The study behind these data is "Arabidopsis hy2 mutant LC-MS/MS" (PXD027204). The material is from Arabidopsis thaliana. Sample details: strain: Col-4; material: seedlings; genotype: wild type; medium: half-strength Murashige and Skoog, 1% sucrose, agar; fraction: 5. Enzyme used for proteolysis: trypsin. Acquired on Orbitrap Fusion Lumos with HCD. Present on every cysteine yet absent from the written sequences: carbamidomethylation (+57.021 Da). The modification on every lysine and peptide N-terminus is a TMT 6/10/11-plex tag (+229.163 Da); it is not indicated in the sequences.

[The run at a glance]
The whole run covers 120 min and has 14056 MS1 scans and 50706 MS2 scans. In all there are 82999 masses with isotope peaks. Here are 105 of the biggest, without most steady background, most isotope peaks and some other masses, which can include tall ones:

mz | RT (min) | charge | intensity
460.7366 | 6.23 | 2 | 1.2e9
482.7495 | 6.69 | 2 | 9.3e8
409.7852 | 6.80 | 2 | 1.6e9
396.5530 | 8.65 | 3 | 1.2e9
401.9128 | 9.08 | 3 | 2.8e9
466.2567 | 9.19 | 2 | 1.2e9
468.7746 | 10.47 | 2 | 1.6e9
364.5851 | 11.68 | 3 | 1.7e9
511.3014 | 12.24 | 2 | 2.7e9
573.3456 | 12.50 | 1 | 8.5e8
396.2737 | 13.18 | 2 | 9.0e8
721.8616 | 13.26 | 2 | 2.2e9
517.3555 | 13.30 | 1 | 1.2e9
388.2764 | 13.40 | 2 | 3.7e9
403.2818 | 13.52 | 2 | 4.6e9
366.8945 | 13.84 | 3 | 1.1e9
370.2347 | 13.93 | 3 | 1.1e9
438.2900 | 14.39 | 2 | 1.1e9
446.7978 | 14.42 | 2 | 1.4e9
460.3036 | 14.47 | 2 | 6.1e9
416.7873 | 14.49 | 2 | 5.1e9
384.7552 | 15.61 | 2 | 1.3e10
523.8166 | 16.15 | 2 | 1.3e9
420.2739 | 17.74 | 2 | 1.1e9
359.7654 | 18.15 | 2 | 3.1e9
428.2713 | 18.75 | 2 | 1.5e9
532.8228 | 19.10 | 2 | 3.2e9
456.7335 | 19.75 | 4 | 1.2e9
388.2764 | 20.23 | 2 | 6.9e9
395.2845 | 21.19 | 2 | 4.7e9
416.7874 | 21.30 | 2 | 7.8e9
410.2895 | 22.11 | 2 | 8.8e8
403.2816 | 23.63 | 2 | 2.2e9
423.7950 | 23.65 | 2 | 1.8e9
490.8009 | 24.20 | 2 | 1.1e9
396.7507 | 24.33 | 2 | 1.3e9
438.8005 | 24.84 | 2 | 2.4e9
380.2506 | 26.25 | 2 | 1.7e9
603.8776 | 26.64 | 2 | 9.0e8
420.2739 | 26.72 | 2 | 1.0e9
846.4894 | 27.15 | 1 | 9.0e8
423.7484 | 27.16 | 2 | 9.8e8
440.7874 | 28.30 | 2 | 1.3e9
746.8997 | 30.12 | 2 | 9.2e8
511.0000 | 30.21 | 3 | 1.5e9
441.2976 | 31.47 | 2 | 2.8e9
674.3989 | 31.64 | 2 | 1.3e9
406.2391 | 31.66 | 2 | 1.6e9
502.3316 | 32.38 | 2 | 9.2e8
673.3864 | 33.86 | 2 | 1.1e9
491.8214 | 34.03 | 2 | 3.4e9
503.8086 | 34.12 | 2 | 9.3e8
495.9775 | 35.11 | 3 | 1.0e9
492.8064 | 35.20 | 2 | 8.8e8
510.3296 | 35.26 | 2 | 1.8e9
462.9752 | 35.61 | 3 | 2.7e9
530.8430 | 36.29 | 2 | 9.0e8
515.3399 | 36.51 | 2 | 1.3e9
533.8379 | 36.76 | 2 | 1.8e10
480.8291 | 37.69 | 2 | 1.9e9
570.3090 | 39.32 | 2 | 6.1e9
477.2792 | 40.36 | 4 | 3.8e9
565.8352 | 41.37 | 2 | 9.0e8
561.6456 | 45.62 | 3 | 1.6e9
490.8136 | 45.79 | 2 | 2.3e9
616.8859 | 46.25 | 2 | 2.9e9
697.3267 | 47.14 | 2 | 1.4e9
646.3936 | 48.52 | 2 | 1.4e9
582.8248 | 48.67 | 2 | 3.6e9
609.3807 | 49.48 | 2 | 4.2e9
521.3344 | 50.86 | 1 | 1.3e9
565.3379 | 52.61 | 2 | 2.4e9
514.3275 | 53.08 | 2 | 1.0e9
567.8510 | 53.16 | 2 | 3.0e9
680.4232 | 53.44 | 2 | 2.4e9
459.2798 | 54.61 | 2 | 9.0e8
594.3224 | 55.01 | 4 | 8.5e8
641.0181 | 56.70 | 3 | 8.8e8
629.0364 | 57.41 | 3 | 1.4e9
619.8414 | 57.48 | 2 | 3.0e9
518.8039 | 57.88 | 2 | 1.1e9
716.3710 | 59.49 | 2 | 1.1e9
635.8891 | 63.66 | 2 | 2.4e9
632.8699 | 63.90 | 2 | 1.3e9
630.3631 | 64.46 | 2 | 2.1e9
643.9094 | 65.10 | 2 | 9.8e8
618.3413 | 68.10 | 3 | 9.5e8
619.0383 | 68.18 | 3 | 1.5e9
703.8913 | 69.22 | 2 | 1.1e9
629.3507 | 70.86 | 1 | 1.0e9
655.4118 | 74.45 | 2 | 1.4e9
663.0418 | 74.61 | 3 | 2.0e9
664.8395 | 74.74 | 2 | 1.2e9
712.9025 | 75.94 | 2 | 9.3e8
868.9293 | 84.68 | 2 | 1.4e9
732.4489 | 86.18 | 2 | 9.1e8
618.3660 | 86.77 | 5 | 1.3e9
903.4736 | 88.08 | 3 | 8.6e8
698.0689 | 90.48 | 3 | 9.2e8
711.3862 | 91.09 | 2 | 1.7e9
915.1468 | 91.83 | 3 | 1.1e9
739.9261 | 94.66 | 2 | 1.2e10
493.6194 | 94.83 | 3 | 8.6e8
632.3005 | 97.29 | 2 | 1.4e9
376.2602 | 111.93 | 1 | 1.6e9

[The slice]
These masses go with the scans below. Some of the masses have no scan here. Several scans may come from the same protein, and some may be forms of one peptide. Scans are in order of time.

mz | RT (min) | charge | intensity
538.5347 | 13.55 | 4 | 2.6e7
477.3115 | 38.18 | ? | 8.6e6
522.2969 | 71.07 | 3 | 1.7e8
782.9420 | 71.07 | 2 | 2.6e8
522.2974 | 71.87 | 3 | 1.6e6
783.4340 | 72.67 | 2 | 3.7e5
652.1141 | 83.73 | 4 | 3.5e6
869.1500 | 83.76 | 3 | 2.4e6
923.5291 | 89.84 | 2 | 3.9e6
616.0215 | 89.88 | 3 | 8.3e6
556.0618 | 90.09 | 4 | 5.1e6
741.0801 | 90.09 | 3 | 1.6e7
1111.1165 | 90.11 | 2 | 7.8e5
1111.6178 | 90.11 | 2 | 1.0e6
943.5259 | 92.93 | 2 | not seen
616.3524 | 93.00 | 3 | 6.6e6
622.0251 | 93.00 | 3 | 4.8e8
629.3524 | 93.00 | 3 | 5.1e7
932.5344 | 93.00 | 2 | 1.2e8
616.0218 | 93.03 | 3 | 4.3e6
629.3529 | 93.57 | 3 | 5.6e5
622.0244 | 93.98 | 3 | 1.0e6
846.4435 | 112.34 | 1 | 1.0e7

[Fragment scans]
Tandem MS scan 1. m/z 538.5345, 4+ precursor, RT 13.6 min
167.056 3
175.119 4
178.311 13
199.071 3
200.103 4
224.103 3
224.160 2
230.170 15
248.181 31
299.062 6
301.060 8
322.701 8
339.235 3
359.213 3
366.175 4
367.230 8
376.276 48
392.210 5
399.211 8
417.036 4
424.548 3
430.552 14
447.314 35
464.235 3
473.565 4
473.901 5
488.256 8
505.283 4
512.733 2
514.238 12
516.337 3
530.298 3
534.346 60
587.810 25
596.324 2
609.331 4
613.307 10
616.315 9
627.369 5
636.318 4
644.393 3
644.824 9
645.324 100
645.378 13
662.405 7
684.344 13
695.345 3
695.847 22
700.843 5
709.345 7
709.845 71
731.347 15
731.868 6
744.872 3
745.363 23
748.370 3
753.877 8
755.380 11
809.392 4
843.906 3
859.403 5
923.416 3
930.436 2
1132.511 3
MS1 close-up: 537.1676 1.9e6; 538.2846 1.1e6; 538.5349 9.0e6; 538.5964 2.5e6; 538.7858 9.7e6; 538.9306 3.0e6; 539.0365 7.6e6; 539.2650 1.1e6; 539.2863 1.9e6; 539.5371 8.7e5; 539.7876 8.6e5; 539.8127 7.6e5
Interpreted peaks: no ion series assigned
Call: no peptide assigned

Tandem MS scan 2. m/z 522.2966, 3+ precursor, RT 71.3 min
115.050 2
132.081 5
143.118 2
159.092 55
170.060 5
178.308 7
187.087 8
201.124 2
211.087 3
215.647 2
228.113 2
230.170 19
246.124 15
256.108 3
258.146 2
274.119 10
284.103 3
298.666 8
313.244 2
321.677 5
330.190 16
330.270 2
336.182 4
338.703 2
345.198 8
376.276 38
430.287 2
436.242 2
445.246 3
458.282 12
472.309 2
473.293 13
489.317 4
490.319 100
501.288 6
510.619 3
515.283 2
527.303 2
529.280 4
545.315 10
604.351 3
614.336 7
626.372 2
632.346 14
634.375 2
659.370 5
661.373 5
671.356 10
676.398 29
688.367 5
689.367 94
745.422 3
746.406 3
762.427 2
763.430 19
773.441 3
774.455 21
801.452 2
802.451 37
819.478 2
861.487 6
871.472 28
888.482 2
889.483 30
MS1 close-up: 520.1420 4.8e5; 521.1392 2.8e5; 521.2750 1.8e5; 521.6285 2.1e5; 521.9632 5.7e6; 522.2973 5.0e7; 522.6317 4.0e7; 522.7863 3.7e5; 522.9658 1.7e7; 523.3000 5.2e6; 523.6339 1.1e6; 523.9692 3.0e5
Interpreted peaks:
mz,ion
376.28,y1+ +K
490.32,y2+ +N
676.40,y3+ +W
338.70,y3++
763.43,y4+ +S
345.20,b1+ +D
458.28,b2+ +I
545.32,b3+ +S
632.35,b4+ +S
689.37,b5+ +G
802.45,b6+ +L
889.48,b7+ +S
472.31,y2-H2O+
473.29,y2-NH3+
659.37,y3-NH3+
330.19,y3-NH3++
745.42,y4-H2O+
746.41,y4-NH3+
527.30,b3-H2O+
614.34,b4-H2O+
671.36,b5-H2O+
871.47,b7-H2O+
430.29,a2+
604.35,a4+
661.37,a5+
774.46,a6+
861.49,a7+
201.12,int(IS)
246.12,int(SW-CO)
256.11,int(SW-H2O)
258.15,int(SGL)
274.12,int(SW)
159.09,imm(W)
230.17,whole tag
Call: DISSGLSWNK (0.99)
From: Protein PLASTID TRANSCRIPTIONALLY ACTIVE 16, chloroplastic (PTAC16, Q9STF2)

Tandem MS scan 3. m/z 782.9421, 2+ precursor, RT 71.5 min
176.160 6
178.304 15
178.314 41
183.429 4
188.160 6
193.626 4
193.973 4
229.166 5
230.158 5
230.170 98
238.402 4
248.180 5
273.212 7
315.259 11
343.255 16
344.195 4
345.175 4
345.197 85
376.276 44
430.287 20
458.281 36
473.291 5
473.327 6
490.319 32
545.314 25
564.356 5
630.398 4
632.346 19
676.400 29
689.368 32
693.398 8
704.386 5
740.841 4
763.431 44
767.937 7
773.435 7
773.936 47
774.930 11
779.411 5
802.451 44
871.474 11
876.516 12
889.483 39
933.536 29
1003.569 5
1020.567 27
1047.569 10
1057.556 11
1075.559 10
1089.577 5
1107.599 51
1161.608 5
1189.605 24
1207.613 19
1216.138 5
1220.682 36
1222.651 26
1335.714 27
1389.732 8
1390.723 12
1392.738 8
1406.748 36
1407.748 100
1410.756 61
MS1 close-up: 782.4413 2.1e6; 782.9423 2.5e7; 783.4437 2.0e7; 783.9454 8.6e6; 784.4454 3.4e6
The same neutral mass as scan 2, in a different charge state and at about the same time. Recurring here: that scan's b4+, b5+, b6+, b7+, y1+, y2+, y3+ and y4+.
Interpreted peaks:
mz,ion
376.28,y1+ +K
490.32,y2+ +N
676.40,y3+ +W
763.43,y4+ +S
876.52,y5+ +L
933.54,y6+ +G
1020.57,y7+ +S
1107.60,y8+ +S
1220.68,y9+ +I
345.20,b1+ +D
458.28,b2+ +I
545.31,b3+ +S
632.35,b4+ +S
689.37,b5+ +G
802.45,b6+ +L
889.48,b7+ +S
1075.56,b8+ +W
1189.61,b9+ +N
473.29,y2-NH3+
871.47,b7-H2O+
1057.56,b8-H2O+
430.29,a2+
1047.57,a8+
1161.61,a9+
773.94,parent-H2O++
345.18,int(ISSG)
230.17,whole tag
Call: DISSGLSWNK (0.99)
From: Protein PLASTID TRANSCRIPTIONALLY ACTIVE 16, chloroplastic (PTAC16, Q9STF2)

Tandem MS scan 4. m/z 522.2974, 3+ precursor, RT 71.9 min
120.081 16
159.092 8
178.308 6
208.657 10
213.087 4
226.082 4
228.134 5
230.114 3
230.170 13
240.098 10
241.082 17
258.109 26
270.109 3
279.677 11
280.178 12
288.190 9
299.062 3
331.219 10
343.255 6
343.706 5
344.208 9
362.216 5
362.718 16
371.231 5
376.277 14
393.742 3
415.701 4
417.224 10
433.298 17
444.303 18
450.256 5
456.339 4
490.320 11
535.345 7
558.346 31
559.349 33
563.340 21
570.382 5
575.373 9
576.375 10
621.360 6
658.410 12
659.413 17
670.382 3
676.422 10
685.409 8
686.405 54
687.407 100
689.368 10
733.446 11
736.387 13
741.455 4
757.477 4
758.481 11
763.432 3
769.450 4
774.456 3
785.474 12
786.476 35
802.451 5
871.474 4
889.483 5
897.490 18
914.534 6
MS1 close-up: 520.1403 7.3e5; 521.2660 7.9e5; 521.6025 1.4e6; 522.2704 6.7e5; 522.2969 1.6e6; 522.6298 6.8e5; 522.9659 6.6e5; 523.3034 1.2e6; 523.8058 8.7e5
The same neutral mass as scan 3, in a different charge state and at about the same time. Shared peaks include that scan's b5+, b6+, b7+, y1+, y2+ and y4+.
Interpreted peaks:
mz,ion
376.28,y1+ +K
490.32,y2+ +N
763.43,y4+ +SW
689.37,b5+
802.45,b6+ +L
889.48,b7+ +S
871.47,b7-H2O+
774.46,a6+
159.09,imm(W)
230.17,whole tag
Call: DISSGLSWNK (0.90)
From: Protein PLASTID TRANSCRIPTIONALLY ACTIVE 16, chloroplastic (PTAC16, Q9STF2)

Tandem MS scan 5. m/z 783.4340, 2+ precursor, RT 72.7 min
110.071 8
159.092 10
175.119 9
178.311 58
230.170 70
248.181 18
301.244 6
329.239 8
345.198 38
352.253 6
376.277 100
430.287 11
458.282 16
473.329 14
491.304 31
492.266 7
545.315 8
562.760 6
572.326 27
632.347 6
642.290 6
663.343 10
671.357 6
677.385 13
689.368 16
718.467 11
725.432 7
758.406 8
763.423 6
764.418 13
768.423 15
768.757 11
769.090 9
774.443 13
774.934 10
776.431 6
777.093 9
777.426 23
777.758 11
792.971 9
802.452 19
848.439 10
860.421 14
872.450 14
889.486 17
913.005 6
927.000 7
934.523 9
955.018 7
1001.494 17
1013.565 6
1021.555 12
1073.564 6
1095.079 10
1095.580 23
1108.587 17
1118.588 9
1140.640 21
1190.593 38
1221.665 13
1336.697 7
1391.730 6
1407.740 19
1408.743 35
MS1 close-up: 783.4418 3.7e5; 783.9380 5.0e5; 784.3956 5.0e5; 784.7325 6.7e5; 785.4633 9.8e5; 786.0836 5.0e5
Against scan 4, this peptide measures about 0.98 Da heavier. The peaks in common include that scan's b5+, b6+, b7+ and y1+. Moved by the same mass: scan 4's y2+ to 491.30, y4+ to 764.42.
Interpreted peaks:
mz,ion
376.28,y1+ +K
491.30,y2+ +N(deam)
677.39,y3+ +W
764.42,y4+ +S
934.52,y6+ +GL
1021.56,y7+ +S
1108.59,y8+ +S
1221.67,y9+ +I
345.20,b1+ +D
458.28,b2+ +I
545.32,b3+ +S
632.35,b4+ +S
689.37,b5+ +G
802.45,b6+ +L
889.49,b7+ +S
1190.59,b9+ +WN(deam)
671.36,b5-H2O+
430.29,a2+
159.09,imm(W)
230.17,whole tag
Call: DISSGLSWN(deam)K (0.99)
From: Protein PLASTID TRANSCRIPTIONALLY ACTIVE 16, chloroplastic (PTAC16, Q9STF2)

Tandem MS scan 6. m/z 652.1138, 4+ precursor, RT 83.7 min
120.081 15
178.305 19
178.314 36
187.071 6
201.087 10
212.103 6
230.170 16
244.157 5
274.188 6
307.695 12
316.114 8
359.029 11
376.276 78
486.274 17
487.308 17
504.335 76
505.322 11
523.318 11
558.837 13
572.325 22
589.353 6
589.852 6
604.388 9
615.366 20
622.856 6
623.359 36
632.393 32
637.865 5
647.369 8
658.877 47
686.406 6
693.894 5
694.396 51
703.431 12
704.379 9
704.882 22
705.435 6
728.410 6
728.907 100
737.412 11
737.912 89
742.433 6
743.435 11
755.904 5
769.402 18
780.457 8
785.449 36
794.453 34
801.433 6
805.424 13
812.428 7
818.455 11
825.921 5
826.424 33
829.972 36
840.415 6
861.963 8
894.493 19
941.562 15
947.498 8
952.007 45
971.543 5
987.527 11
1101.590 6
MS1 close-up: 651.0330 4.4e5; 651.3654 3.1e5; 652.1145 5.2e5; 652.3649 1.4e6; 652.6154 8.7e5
Interpreted peaks:
mz,ion
376.28,y1+ +K
504.34,y2+ +Q
632.39,y3+ +Q
703.43,y4+ +A
818.46,y5+ +D
947.50,y6+ +E
523.32,b5++
558.84,b6++ +A
623.36,b7++ +E
658.88,b8++ +A
694.40,b9++ +A
737.91,b10++ +S
794.45,b11++ +L
829.97,b12++ +A
894.49,b13++ +E
952.01,b14++ +D
987.53,b15++ +A
487.31,y2-NH3+
244.16,y2-NH3++
615.37,y3-NH3+
686.41,y4-NH3+
801.43,y5-NH3+
728.91,b10-H2O++
785.45,b11-H2O++
187.07,int(DA)
201.09,int(EA)
316.11,int(AED)
230.17,whole tag
Call: LSEKEAEAASLAEDAQQK (0.99)
From: Protein PLASTID TRANSCRIPTIONALLY ACTIVE 16, chloroplastic (PTAC16, Q9STF2)

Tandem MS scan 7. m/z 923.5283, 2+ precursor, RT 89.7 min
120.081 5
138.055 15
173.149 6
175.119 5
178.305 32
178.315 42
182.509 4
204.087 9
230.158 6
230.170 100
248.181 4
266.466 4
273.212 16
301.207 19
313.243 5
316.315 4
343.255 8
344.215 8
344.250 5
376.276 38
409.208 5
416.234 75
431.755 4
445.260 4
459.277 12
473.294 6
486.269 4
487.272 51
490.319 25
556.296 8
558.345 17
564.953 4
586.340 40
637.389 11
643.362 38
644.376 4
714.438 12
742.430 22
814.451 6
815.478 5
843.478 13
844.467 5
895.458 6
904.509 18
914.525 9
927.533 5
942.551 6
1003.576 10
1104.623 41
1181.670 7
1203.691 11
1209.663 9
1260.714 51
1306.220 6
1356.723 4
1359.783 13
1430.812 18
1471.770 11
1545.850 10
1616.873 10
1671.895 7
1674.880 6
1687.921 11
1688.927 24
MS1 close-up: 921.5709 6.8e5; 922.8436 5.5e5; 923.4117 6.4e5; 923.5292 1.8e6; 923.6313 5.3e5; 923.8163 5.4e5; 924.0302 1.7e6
Interpreted peaks:
mz,ion
376.28,y1+ +K
490.32,y2+ +N
637.39,y3+ +F
904.51,y6+ +D(-h2o)GL
1003.58,y7+ +V
1104.62,y8+ +T
1203.69,y9+ +V
1260.71,y10+ +G
1359.78,y11+ +V
1430.81,y12+ +A
1545.85,y13+ +D
301.21,b1+ +A
416.23,b2+ +D
487.27,b3+ +A
586.34,b4+ +V
643.36,b5+ +G
742.43,b6+ +V
843.48,b7+ +T
942.55,b8+ +V
1209.66,b11+ +D(-h2o)GL
473.29,y2-NH3+
273.21,a1+
459.28,a3+
558.35,a4+
714.44,a6+
815.48,a7+
1181.67,a11+
914.53,parent-H2O++
120.08,imm(F)
230.17,whole tag
Call: ADAVGVTVD(-h2o)GLFNK (0.85) / none of these (0.15)
From: Protein PLASTID TRANSCRIPTIONALLY ACTIVE 16, chloroplastic (PTAC16, Q9STF2)

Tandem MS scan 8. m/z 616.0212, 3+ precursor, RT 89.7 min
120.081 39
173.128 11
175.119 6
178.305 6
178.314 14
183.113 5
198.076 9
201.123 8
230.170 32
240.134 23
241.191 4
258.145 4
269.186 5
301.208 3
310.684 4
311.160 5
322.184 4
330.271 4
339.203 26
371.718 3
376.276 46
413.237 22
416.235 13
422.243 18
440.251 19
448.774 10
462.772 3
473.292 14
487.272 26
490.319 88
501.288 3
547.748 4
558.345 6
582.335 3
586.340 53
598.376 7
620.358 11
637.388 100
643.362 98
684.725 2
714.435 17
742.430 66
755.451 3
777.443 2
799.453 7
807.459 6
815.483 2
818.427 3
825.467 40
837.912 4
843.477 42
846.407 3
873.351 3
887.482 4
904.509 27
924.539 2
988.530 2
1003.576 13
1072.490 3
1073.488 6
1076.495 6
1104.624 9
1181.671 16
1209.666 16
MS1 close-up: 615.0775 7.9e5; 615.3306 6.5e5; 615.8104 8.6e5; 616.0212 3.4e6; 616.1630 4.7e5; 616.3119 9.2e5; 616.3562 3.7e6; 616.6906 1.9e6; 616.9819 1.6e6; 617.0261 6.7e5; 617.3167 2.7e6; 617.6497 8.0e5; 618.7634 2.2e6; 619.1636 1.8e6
Same neutral mass as scan 7, in a different charge state and at about the same time. Shared peaks include that scan's b7+, b11+, y1+, y2+, y3+, y6+, y7+ and y8+.
Interpreted peaks:
mz,ion
376.28,y1+ +K
490.32,y2+ +N
637.39,y3+ +F
904.51,y6+ +D(-h2o)GL
1003.58,y7+ +V
1104.62,y8+ +T
301.21,b1+ +A
416.24,b2+ +D
487.27,b3+ +A
586.34,b4+ +V
643.36,b5+ +G
742.43,b6+ +V
843.48,b7+ +T
1209.67,b11+
473.29,y2-NH3+
620.36,y3-NH3+
310.68,y3-NH3++
887.48,y6-NH3+
825.47,b7-H2O+
924.54,b8-H2O+
558.35,a4+
714.44,a6+
815.48,a7+
1181.67,a11+
173.13,int(VT-CO)
183.11,int(VT-H2O)
201.12,int(VT)
240.13,int(GVT-H2O)
258.15,int(GVT)
120.08,imm(F)
230.17,whole tag
Call: ADAVGVTVD(-h2o)GLFNK (0.85) / none of these (0.15)
From: Protein PLASTID TRANSCRIPTIONALLY ACTIVE 16, chloroplastic (PTAC16, Q9STF2)

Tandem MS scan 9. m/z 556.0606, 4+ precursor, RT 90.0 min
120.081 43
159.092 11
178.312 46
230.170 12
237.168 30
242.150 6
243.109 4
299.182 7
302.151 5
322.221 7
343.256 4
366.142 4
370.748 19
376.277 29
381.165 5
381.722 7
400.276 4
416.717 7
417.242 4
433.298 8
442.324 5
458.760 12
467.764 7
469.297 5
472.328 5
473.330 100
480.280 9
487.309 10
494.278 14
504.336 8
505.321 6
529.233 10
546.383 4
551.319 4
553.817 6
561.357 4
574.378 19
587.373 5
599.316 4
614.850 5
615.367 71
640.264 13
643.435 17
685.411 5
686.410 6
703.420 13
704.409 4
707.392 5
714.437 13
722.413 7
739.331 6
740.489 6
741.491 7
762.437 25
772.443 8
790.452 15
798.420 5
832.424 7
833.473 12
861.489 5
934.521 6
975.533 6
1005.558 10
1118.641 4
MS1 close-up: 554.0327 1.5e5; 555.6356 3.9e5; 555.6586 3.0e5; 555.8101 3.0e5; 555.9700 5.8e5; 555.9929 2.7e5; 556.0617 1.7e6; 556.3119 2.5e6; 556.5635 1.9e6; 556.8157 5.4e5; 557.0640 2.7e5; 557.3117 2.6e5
Interpreted peaks:
mz,ion
376.28,y1+ +K
473.33,y2+ +P
237.17,y2++
574.38,y3+ +T
703.42,y4+ +E
790.45,y5+ +S
861.49,y6+ +A
975.53,y7+ +N
343.26,b1+ +L
400.28,b2+ +G
487.31,b3+ +S
615.37,b4+ +Q
762.44,b5+ +F
833.47,b6+ +A
934.52,b7+ +T
1005.56,b8+ +A
1118.64,b9+ +I
685.41,y4-H2O+
772.44,y5-H2O+
469.30,b3-H2O+
587.37,a4+
242.15,int(IQ)
243.11,int(QN)
120.08,imm(F)
230.17,whole tag
Call: LGSQFATAIQNASETPK (0.99)
From: Protein PLASTID TRANSCRIPTIONALLY ACTIVE 16, chloroplastic (PTAC16, Q9STF2)

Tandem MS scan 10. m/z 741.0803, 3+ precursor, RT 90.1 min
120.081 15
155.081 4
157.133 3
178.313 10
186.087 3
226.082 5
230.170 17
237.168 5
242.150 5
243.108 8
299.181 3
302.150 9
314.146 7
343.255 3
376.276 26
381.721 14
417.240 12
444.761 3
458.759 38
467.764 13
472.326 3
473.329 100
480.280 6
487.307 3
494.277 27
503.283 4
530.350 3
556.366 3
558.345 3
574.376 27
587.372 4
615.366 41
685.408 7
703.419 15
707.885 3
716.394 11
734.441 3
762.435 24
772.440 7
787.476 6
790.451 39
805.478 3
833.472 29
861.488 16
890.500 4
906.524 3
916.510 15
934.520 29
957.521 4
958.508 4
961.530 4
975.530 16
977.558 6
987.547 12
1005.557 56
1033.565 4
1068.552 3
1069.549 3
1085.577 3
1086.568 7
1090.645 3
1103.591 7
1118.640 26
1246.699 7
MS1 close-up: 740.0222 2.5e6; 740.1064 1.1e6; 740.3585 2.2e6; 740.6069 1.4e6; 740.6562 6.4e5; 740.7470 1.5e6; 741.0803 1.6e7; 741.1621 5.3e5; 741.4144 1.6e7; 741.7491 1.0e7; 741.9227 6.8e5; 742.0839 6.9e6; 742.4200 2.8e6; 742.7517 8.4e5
The same neutral mass as scan 9, at another charge and at about the same time. Recurring here: scan 9's y1+, y2+, y2++, y3+, y4+, y5+, y6+ and y7+.
Interpreted peaks:
mz,ion
376.28,y1+ +K
473.33,y2+ +P
237.17,y2++
574.38,y3+ +T
703.42,y4+ +E
790.45,y5+ +S
861.49,y6+ +A
975.53,y7+ +N
1103.59,y8+ +Q
343.26,b1+ +L
487.31,b3+ +GS
615.37,b4+ +Q
762.44,b5+ +F
833.47,b6+ +A
934.52,b7+ +T
1005.56,b8+ +A
1118.64,b9+ +I
1246.70,b10+ +Q
556.37,y3-H2O+
685.41,y4-H2O+
772.44,y5-H2O+
957.52,y7-H2O+
958.51,y7-NH3+
1085.58,y8-H2O+
1086.57,y8-NH3+
916.51,b7-H2O+
987.55,b8-H2O+
587.37,a4+
734.44,a5+
805.48,a6+
906.52,a7+
977.56,a8+
1090.65,a9+
186.09,int(NA)
242.15,int(IQ)
243.11,int(QN)
314.15,int(QNA)
120.08,imm(F)
230.17,whole tag
Call: LGSQFATAIQNASETPK (0.99)
From: Protein PLASTID TRANSCRIPTIONALLY ACTIVE 16, chloroplastic (PTAC16, Q9STF2)

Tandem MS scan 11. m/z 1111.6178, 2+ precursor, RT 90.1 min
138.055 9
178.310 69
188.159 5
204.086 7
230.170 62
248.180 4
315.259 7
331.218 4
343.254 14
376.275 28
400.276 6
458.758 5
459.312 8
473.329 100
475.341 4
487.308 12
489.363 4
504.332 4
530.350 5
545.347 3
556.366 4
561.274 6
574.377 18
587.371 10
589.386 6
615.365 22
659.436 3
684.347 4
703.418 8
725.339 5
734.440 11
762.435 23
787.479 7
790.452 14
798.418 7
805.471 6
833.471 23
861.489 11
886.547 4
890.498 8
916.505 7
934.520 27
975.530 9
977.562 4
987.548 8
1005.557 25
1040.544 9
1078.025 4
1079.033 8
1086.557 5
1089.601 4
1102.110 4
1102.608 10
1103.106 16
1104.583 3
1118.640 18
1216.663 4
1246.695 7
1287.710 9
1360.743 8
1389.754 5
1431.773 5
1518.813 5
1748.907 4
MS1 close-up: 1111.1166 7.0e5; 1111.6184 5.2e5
Interpreted peaks:
mz,ion
376.28,y1+ +K
473.33,y2+ +P
574.38,y3+ +T
703.42,y4+ +E
790.45,y5+ +S
861.49,y6+ +A
975.53,y7+ +N
1216.66,y9+ +IQ
1287.71,y10+ +A
343.25,b1+ +L
400.28,b2+ +G
487.31,b3+ +S
615.37,b4+ +Q
762.44,b5+ +F
833.47,b6+ +A
934.52,b7+ +T
1005.56,b8+ +A
1118.64,b9+ +I
1246.70,b10+ +Q
1360.74,b11+ +N
1431.77,b12+ +A
1518.81,b13+ +S
1748.91,b15+ +ET
556.37,y3-H2O+
1086.56,y8-NH3+
916.51,b7-H2O+
987.55,b8-H2O+
315.26,a1+
459.31,a3+
587.37,a4+
734.44,a5+
805.47,a6+
977.56,a8+
1102.11,parent-H2O++
1102.61,parent-NH3++
230.17,whole tag
1103.11,parent-NH3++ iso1
Call: LGSQFATAIQNASETPK isolated at M+1 (0.99)
From: Protein PLASTID TRANSCRIPTIONALLY ACTIVE 16, chloroplastic (PTAC16, Q9STF2)

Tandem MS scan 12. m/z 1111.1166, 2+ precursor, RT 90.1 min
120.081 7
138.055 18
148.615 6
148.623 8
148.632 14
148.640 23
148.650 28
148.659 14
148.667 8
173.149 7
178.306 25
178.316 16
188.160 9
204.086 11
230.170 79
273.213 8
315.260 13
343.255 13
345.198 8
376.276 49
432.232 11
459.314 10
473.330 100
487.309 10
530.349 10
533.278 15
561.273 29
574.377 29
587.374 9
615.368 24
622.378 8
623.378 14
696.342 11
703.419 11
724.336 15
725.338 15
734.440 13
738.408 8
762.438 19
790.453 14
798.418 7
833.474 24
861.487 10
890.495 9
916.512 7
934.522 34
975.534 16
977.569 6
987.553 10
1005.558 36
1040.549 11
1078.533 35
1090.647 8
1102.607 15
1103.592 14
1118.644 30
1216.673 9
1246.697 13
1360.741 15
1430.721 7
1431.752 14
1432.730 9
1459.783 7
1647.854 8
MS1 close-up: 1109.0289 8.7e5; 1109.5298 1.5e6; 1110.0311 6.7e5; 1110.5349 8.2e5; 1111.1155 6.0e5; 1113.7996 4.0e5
Same neutral mass as scan 10, in a different charge state and at about the same time. Shared peaks include that scan's y1+, y2+, y3+, y4+, y5+, y6+, y7+ and y8+.
Interpreted peaks:
mz,ion
376.28,y1+ +K
473.33,y2+ +P
574.38,y3+ +T
703.42,y4+ +E
790.45,y5+ +S
861.49,y6+ +A
975.53,y7+ +N
1103.59,y8+ +Q
1216.67,y9+ +I
343.26,b1+ +L
487.31,b3+ +GS
615.37,b4+ +Q
762.44,b5+ +F
833.47,b6+ +A
934.52,b7+ +T
1005.56,b8+ +A
1118.64,b9+ +I
1246.70,b10+ +Q
1360.74,b11+ +N
1647.85,b14+ +ASE
916.51,b7-H2O+
987.55,b8-H2O+
315.26,a1+
459.31,a3+
587.37,a4+
734.44,a5+
977.57,a8+
1090.65,a9+
1102.61,parent-NH3++
120.08,imm(F)
230.17,whole tag
Call: LGSQFATAIQNASETPK (0.99)
From: Protein PLASTID TRANSCRIPTIONALLY ACTIVE 16, chloroplastic (PTAC16, Q9STF2)

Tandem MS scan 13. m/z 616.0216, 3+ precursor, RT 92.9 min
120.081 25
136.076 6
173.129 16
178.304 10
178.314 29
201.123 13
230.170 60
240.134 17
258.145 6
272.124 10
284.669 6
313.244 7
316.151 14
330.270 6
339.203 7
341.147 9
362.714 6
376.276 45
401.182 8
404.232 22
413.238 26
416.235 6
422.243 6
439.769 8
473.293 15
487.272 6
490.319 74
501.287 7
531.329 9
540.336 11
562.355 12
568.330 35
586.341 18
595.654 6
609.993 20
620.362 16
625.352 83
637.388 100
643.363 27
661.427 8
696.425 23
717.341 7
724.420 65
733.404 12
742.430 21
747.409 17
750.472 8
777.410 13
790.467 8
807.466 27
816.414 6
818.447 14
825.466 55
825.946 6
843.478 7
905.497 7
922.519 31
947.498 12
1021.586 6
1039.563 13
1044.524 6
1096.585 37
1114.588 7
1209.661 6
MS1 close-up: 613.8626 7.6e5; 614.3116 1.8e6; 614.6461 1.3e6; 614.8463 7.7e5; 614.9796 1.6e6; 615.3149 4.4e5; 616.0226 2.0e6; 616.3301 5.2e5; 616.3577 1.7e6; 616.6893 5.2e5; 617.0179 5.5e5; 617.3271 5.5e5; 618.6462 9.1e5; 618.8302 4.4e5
Interpreted peaks: no ion series assigned
Call: not identified

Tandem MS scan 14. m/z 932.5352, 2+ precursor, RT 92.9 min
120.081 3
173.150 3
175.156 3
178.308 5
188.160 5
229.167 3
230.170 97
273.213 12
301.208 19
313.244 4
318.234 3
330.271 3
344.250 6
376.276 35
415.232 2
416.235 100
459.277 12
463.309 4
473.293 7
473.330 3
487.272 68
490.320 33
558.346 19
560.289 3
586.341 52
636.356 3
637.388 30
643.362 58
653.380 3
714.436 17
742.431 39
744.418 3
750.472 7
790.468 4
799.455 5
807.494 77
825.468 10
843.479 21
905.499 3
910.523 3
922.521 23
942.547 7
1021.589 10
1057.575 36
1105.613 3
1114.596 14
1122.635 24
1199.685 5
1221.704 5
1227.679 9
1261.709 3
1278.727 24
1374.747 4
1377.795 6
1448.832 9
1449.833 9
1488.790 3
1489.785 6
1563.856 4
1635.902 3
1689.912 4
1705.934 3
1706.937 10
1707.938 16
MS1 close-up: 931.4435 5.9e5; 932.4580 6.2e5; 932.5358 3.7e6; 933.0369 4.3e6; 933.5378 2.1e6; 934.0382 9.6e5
Relative to scan 7, this peptide measures about 18.01 Da heavier. The peaks in common include scan 7's b4+, b5+, b6+, b7+, b8+, y1+, y2+ and y3+. Moved by the same mass: scan 7's b11+ to 1227.68, y6+ to 922.52, y7+ to 1021.59, y8+ to 1122.64, y9+ to 1221.70.
Interpreted peaks:
mz,ion
376.28,y1+ +K
490.32,y2+ +N
637.39,y3+ +F
750.47,y4+ +L
807.49,y5+ +G
922.52,y6+ +D
1021.59,y7+ +V
1122.64,y8+ +T
1221.70,y9+ +V
1278.73,y10+ +G
1377.80,y11+ +V
1448.83,y12+ +A
1563.86,y13+ +D
301.21,b1+ +A
416.24,b2+ +D
487.27,b3+ +A
586.34,b4+ +V
643.36,b5+ +G
742.43,b6+ +V
843.48,b7+ +T
942.55,b8+ +V
1057.58,b9+ +D
1114.60,b10+ +G
1227.68,b11+ +L
1374.75,b12+ +F
1488.79,b13+ +N
473.29,y2-NH3+
790.47,y5-NH3+
905.50,y6-NH3+
1105.61,y8-NH3+
1261.71,y10-NH3+
825.47,b7-H2O+
273.21,a1+
459.28,a3+
558.35,a4+
714.44,a6+
1199.69,a11+
120.08,imm(F)
230.17,whole tag
1449.83,y12+ iso1
Call: ADAVGVTVDGLFNK (0.99)
From: Protein PLASTID TRANSCRIPTIONALLY ACTIVE 16, chloroplastic (PTAC16, Q9STF2)

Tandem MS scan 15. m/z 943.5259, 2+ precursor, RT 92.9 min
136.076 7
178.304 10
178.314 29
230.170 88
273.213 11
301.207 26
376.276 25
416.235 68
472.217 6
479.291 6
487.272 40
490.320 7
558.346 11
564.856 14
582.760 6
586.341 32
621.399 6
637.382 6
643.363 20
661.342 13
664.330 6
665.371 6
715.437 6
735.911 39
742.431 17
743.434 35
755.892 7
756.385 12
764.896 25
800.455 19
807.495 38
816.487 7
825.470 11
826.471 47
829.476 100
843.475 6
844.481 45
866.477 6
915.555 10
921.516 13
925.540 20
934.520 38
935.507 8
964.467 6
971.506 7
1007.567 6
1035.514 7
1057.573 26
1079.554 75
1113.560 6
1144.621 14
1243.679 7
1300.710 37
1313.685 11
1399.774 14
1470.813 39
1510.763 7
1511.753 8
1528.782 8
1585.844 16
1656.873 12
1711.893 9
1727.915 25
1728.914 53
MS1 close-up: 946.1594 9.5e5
Relative to scan 14, this peptide measures about 21.98 Da heavier. Recurring here: scan 14's b4+, b5+, b6+, b7+, y1+, y2+, y3+ and y5+. Shifted by that mass: scan 14's b9+ to 1079.55, b13+ to 1510.76, y8+ to 1144.62, y9+ to 1243.68, y10+ to 1300.71.
Interpreted peaks:
mz,ion
376.28,y1+ +K
490.32,y2+ +N
637.38,y3+ +F
807.50,y5+ +GL
1144.62,y8+ +TVD(na)
1243.68,y9+ +V
1300.71,y10+ +G
1399.77,y11+ +V
1470.81,y12+ +A
735.91,y12++
1585.84,y13+ +D
301.21,b1+ +A
416.24,b2+ +D
487.27,b3+ +A
586.34,b4+ +V
643.36,b5+ +G
742.43,b6+ +V
843.48,b7+ +T
1079.55,b9+ +VD(na)
1510.76,b13+
825.47,b7-H2O+
273.21,a1+
558.35,a4+
934.52,parent-H2O++
230.17,whole tag
Call: ADAVGVTVDGLFNK plus a sodium ion in place of a proton (+21.982 Da), site not determined (0.90)
From: Protein PLASTID TRANSCRIPTIONALLY ACTIVE 16, chloroplastic (PTAC16, Q9STF2)

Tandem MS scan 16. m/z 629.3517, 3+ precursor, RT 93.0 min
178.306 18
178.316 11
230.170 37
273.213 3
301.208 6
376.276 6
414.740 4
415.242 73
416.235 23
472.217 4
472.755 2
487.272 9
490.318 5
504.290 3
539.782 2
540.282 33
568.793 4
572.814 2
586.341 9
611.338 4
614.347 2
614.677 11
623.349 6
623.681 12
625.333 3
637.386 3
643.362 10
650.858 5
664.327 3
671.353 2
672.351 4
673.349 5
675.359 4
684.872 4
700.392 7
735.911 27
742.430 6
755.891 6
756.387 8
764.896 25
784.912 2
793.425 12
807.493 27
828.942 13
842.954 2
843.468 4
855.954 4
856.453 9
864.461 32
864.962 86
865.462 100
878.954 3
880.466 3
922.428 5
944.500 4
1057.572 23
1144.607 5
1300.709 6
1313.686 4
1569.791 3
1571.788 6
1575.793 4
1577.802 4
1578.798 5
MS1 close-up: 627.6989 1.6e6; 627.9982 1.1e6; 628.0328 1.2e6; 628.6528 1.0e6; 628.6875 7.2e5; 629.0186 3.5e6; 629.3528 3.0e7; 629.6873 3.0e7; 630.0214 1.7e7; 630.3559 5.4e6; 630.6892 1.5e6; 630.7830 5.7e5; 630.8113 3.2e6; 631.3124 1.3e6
The same neutral mass as scan 15, at another charge and at about the same time. The peaks in common include scan 15's b5+, b6+, y1+, y2+, y3+, y5+, y10+ and y12++.
Interpreted peaks:
mz,ion
376.28,y1+ +K
490.32,y2+ +N
637.39,y3+ +F
807.49,y5+ +GL
944.50,y6+ +D(na)
472.76,y6++
572.81,y8++ +TV
1300.71,y10+ +GV
650.86,y10++
700.39,y11++ +V
735.91,y12++ +A
793.43,y13++ +D
301.21,b1+ +A
416.24,b2+ +D
487.27,b3+ +A
586.34,b4+ +V
643.36,b5+ +G
742.43,b6+ +V
784.91,y13-NH3++
273.21,a1+
623.35,parent-H2O+++
623.68,parent-NH3+++
230.17,whole tag
Call: ADAVGVTVDGLFNK and a sodium ion in place of a proton (+21.982 Da), position not fixed by the fragments (0.90)
From: Protein PLASTID TRANSCRIPTIONALLY ACTIVE 16, chloroplastic (PTAC16, Q9STF2)

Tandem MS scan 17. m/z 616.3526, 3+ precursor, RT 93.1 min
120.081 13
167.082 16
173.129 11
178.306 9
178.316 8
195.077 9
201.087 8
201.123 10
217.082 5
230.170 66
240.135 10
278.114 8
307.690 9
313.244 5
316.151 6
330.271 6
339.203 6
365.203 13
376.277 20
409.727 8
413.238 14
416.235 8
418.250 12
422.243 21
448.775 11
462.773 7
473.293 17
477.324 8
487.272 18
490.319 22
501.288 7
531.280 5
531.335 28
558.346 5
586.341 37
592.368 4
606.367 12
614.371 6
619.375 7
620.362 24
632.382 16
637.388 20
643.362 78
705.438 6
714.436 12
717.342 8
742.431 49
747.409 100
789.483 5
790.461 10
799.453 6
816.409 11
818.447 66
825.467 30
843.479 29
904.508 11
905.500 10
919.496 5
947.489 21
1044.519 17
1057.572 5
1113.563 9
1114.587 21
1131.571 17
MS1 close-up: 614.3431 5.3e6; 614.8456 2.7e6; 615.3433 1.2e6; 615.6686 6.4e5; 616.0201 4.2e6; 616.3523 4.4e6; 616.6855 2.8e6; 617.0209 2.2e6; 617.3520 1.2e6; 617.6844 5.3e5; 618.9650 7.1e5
Interpreted peaks: no ion series assigned
Call: unknown

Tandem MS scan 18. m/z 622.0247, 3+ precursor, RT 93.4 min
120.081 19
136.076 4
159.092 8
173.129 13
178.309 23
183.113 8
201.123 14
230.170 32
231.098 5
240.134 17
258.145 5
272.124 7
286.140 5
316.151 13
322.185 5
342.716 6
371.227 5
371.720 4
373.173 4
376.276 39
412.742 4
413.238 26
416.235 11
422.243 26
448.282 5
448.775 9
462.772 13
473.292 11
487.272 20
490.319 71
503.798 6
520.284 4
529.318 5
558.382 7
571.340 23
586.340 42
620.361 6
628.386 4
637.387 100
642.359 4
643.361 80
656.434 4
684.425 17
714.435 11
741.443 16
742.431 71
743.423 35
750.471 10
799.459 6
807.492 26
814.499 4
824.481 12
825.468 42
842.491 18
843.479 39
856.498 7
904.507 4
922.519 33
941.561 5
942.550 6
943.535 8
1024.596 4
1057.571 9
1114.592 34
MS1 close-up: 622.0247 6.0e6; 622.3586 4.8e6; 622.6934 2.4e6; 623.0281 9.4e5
Same neutral mass as scan 14, in a different charge state. The peaks in common include that scan's b9+, b10+, y1+, y2+, y3+, y4+, y5+ and y6+.
Interpreted peaks:
mz,ion
376.28,y1+ +K
490.32,y2+ +N
637.39,y3+ +F
750.47,y4+ +L
807.49,y5+ +G
922.52,y6+ +D
416.24,b2+ +AD
487.27,b3+ +A
586.34,b4+ +V
643.36,b5+ +G
742.43,b6+ +V
843.48,b7+ +T
942.55,b8+ +V
1057.57,b9+ +D
1114.59,b10+ +G
473.29,y2-NH3+
620.36,y3-NH3+
904.51,y6-H2O+
825.47,b7-H2O+
714.44,a6+
173.13,int(VT-CO)
183.11,int(VT-H2O)
201.12,int(VT)
240.13,int(GVT-H2O)
258.15,int(GVT)
272.12,int(VDG)
286.14,int(DAV)
316.15,int(TVD)
373.17,int(TVDG)
120.08,imm(F)
230.17,whole tag
Call: ADAVGVTVDGLFNK (0.99)
From: Protein PLASTID TRANSCRIPTIONALLY ACTIVE 16, chloroplastic (PTAC16, Q9STF2)

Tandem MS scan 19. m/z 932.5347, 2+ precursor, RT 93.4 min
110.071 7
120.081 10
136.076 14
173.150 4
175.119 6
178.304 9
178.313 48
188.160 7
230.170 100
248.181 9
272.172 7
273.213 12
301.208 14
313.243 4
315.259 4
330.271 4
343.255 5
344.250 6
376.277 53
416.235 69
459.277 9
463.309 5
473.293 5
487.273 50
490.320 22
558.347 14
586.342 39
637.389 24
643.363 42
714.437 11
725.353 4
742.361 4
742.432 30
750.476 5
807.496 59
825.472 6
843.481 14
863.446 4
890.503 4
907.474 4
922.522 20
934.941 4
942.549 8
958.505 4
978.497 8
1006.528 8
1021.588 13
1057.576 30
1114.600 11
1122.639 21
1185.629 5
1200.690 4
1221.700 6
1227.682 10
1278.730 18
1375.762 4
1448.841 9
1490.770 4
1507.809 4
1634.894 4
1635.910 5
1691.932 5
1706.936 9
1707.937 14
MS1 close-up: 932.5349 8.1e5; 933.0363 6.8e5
The same precursor as scan 14. Shared peaks include scan 14's y4+, y5+, y6+, y7+, y8+, y9+, y10+ and y12+.
Interpreted peaks:
mz,ion
376.28,y1+ +K
490.32,y2+ +N
637.39,y3+ +F
750.48,y4+ +L
807.50,y5+ +G
922.52,y6+ +D
1021.59,y7+ +V
1122.64,y8+ +T
1221.70,y9+ +V
1278.73,y10+ +G
1448.84,y12+ +AV
301.21,b1+ +A
416.24,b2+ +D
487.27,b3+ +A
586.34,b4+ +V
643.36,b5+ +G
742.43,b6+ +V
843.48,b7+ +T
942.55,b8+ +V
1057.58,b9+ +D
1114.60,b10+ +G
1227.68,b11+ +L
473.29,y2-NH3+
825.47,b7-H2O+
273.21,a1+
459.28,a3+
558.35,a4+
714.44,a6+
120.08,imm(F)
230.17,whole tag
Call: ADAVGVTVDGLFNK (0.99)
From: Protein PLASTID TRANSCRIPTIONALLY ACTIVE 16, chloroplastic (PTAC16, Q9STF2)

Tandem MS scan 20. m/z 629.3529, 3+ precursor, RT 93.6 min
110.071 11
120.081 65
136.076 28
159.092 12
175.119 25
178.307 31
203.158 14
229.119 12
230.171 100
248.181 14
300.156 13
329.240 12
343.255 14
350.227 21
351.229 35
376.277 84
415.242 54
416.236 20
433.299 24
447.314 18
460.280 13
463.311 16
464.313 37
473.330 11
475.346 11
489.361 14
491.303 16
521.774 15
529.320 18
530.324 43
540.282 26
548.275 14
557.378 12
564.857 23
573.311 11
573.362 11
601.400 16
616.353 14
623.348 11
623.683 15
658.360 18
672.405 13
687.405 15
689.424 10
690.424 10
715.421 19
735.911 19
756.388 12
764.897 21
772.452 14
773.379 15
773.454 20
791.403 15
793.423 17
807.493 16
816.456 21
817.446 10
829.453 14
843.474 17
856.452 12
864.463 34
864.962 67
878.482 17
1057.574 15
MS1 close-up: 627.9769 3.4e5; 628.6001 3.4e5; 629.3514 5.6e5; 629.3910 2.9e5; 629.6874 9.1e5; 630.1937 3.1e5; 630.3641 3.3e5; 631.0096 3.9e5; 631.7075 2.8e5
The same neutral mass and time as scan 15, whose b2+, b7+, y5+ and y12++ recur. So it is probably the same peptide, though this scan can't settle it alone.
Interpreted peaks: no ion series assigned
Call: unidentified

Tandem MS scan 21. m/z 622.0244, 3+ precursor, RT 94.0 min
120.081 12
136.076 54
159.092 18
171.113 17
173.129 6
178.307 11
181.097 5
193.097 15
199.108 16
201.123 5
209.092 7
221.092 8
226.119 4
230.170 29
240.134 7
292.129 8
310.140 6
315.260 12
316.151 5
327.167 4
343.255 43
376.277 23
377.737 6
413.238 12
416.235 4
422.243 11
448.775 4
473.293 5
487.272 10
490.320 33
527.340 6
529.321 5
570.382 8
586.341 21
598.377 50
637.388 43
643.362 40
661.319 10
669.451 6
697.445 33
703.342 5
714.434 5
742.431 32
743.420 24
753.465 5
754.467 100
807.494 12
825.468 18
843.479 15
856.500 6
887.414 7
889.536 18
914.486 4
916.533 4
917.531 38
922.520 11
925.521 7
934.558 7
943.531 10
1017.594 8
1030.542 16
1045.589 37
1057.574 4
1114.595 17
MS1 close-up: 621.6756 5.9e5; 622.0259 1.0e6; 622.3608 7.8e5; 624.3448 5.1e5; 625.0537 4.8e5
Same precursor as scan 18. Shared peaks include scan 18's b7+, b9+, b10+, y1+, y2+, y3+, y5+ and y6+.
Interpreted peaks:
mz,ion
376.28,y1+ +K
490.32,y2+ +N
637.39,y3+ +F
807.49,y5+ +GL
922.52,y6+ +D
416.24,b2+ +AD
487.27,b3+ +A
586.34,b4+ +V
643.36,b5+ +G
742.43,b6+ +V
843.48,b7+ +T
1057.57,b9+ +VD
1114.60,b10+ +G
473.29,y2-NH3+
825.47,b7-H2O+
714.43,a6+
316.15,int(TVD)
120.08,imm(F)
230.17,whole tag
Call: ADAVGVTVDGLFNK (0.99)
From: Protein PLASTID TRANSCRIPTIONALLY ACTIVE 16, chloroplastic (PTAC16, Q9STF2)

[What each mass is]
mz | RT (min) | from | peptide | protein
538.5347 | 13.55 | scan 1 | unlabelled | -
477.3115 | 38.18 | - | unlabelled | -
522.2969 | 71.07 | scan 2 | DISSGLSWNK | PTAC16
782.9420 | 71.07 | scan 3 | DISSGLSWNK | PTAC16
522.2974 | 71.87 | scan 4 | DISSGLSWNK | PTAC16
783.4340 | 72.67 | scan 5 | DISSGLSWN(deam)K | PTAC16
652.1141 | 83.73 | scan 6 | LSEKEAEAASLAEDAQQK | PTAC16
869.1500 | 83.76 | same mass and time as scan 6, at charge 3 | LSEKEAEAASLAEDAQQK | PTAC16
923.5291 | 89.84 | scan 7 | ADAVGVTVD(-h2o)GLFNK | PTAC16
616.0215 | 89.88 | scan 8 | ADAVGVTVD(-h2o)GLFNK | PTAC16
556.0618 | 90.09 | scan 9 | LGSQFATAIQNASETPK | PTAC16
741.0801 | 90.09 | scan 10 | LGSQFATAIQNASETPK | PTAC16
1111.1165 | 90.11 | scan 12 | LGSQFATAIQNASETPK | PTAC16
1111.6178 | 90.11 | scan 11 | LGSQFATAIQNASETPK isolated at M+1 | PTAC16
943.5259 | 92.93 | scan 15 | ADAVGVTVDGLFNK with a sodium ion in place of a proton (+21.982 Da); the site is not settled | PTAC16
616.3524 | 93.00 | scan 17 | unlabelled | -
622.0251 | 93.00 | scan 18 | ADAVGVTVDGLFNK | PTAC16
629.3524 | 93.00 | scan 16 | ADAVGVTVDGLFNK and a sodium ion in place of a proton (+21.982 Da), position not fixed by the fragments | PTAC16
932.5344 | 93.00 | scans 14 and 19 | ADAVGVTVDGLFNK | PTAC16
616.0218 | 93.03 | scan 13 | unlabelled | -
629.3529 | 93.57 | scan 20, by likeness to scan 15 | ADAVGVTVDGLFNK with a sodium ion in place of a proton (+21.982 Da); the site is not settled | PTAC16
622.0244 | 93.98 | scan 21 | ADAVGVTVDGLFNK | PTAC16
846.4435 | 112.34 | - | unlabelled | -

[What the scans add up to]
- Scans 2, 3, 4, 5, 6, 7, 8, 9, 10, 11, 12, 14, 15, 16, 18, 19 and 21: 4 peptides of Protein PLASTID TRANSCRIPTIONALLY ACTIVE 16, chloroplastic (PTAC16, Q9STF2). These scans cover residues 386-417 and 420-446 of its 510 residues.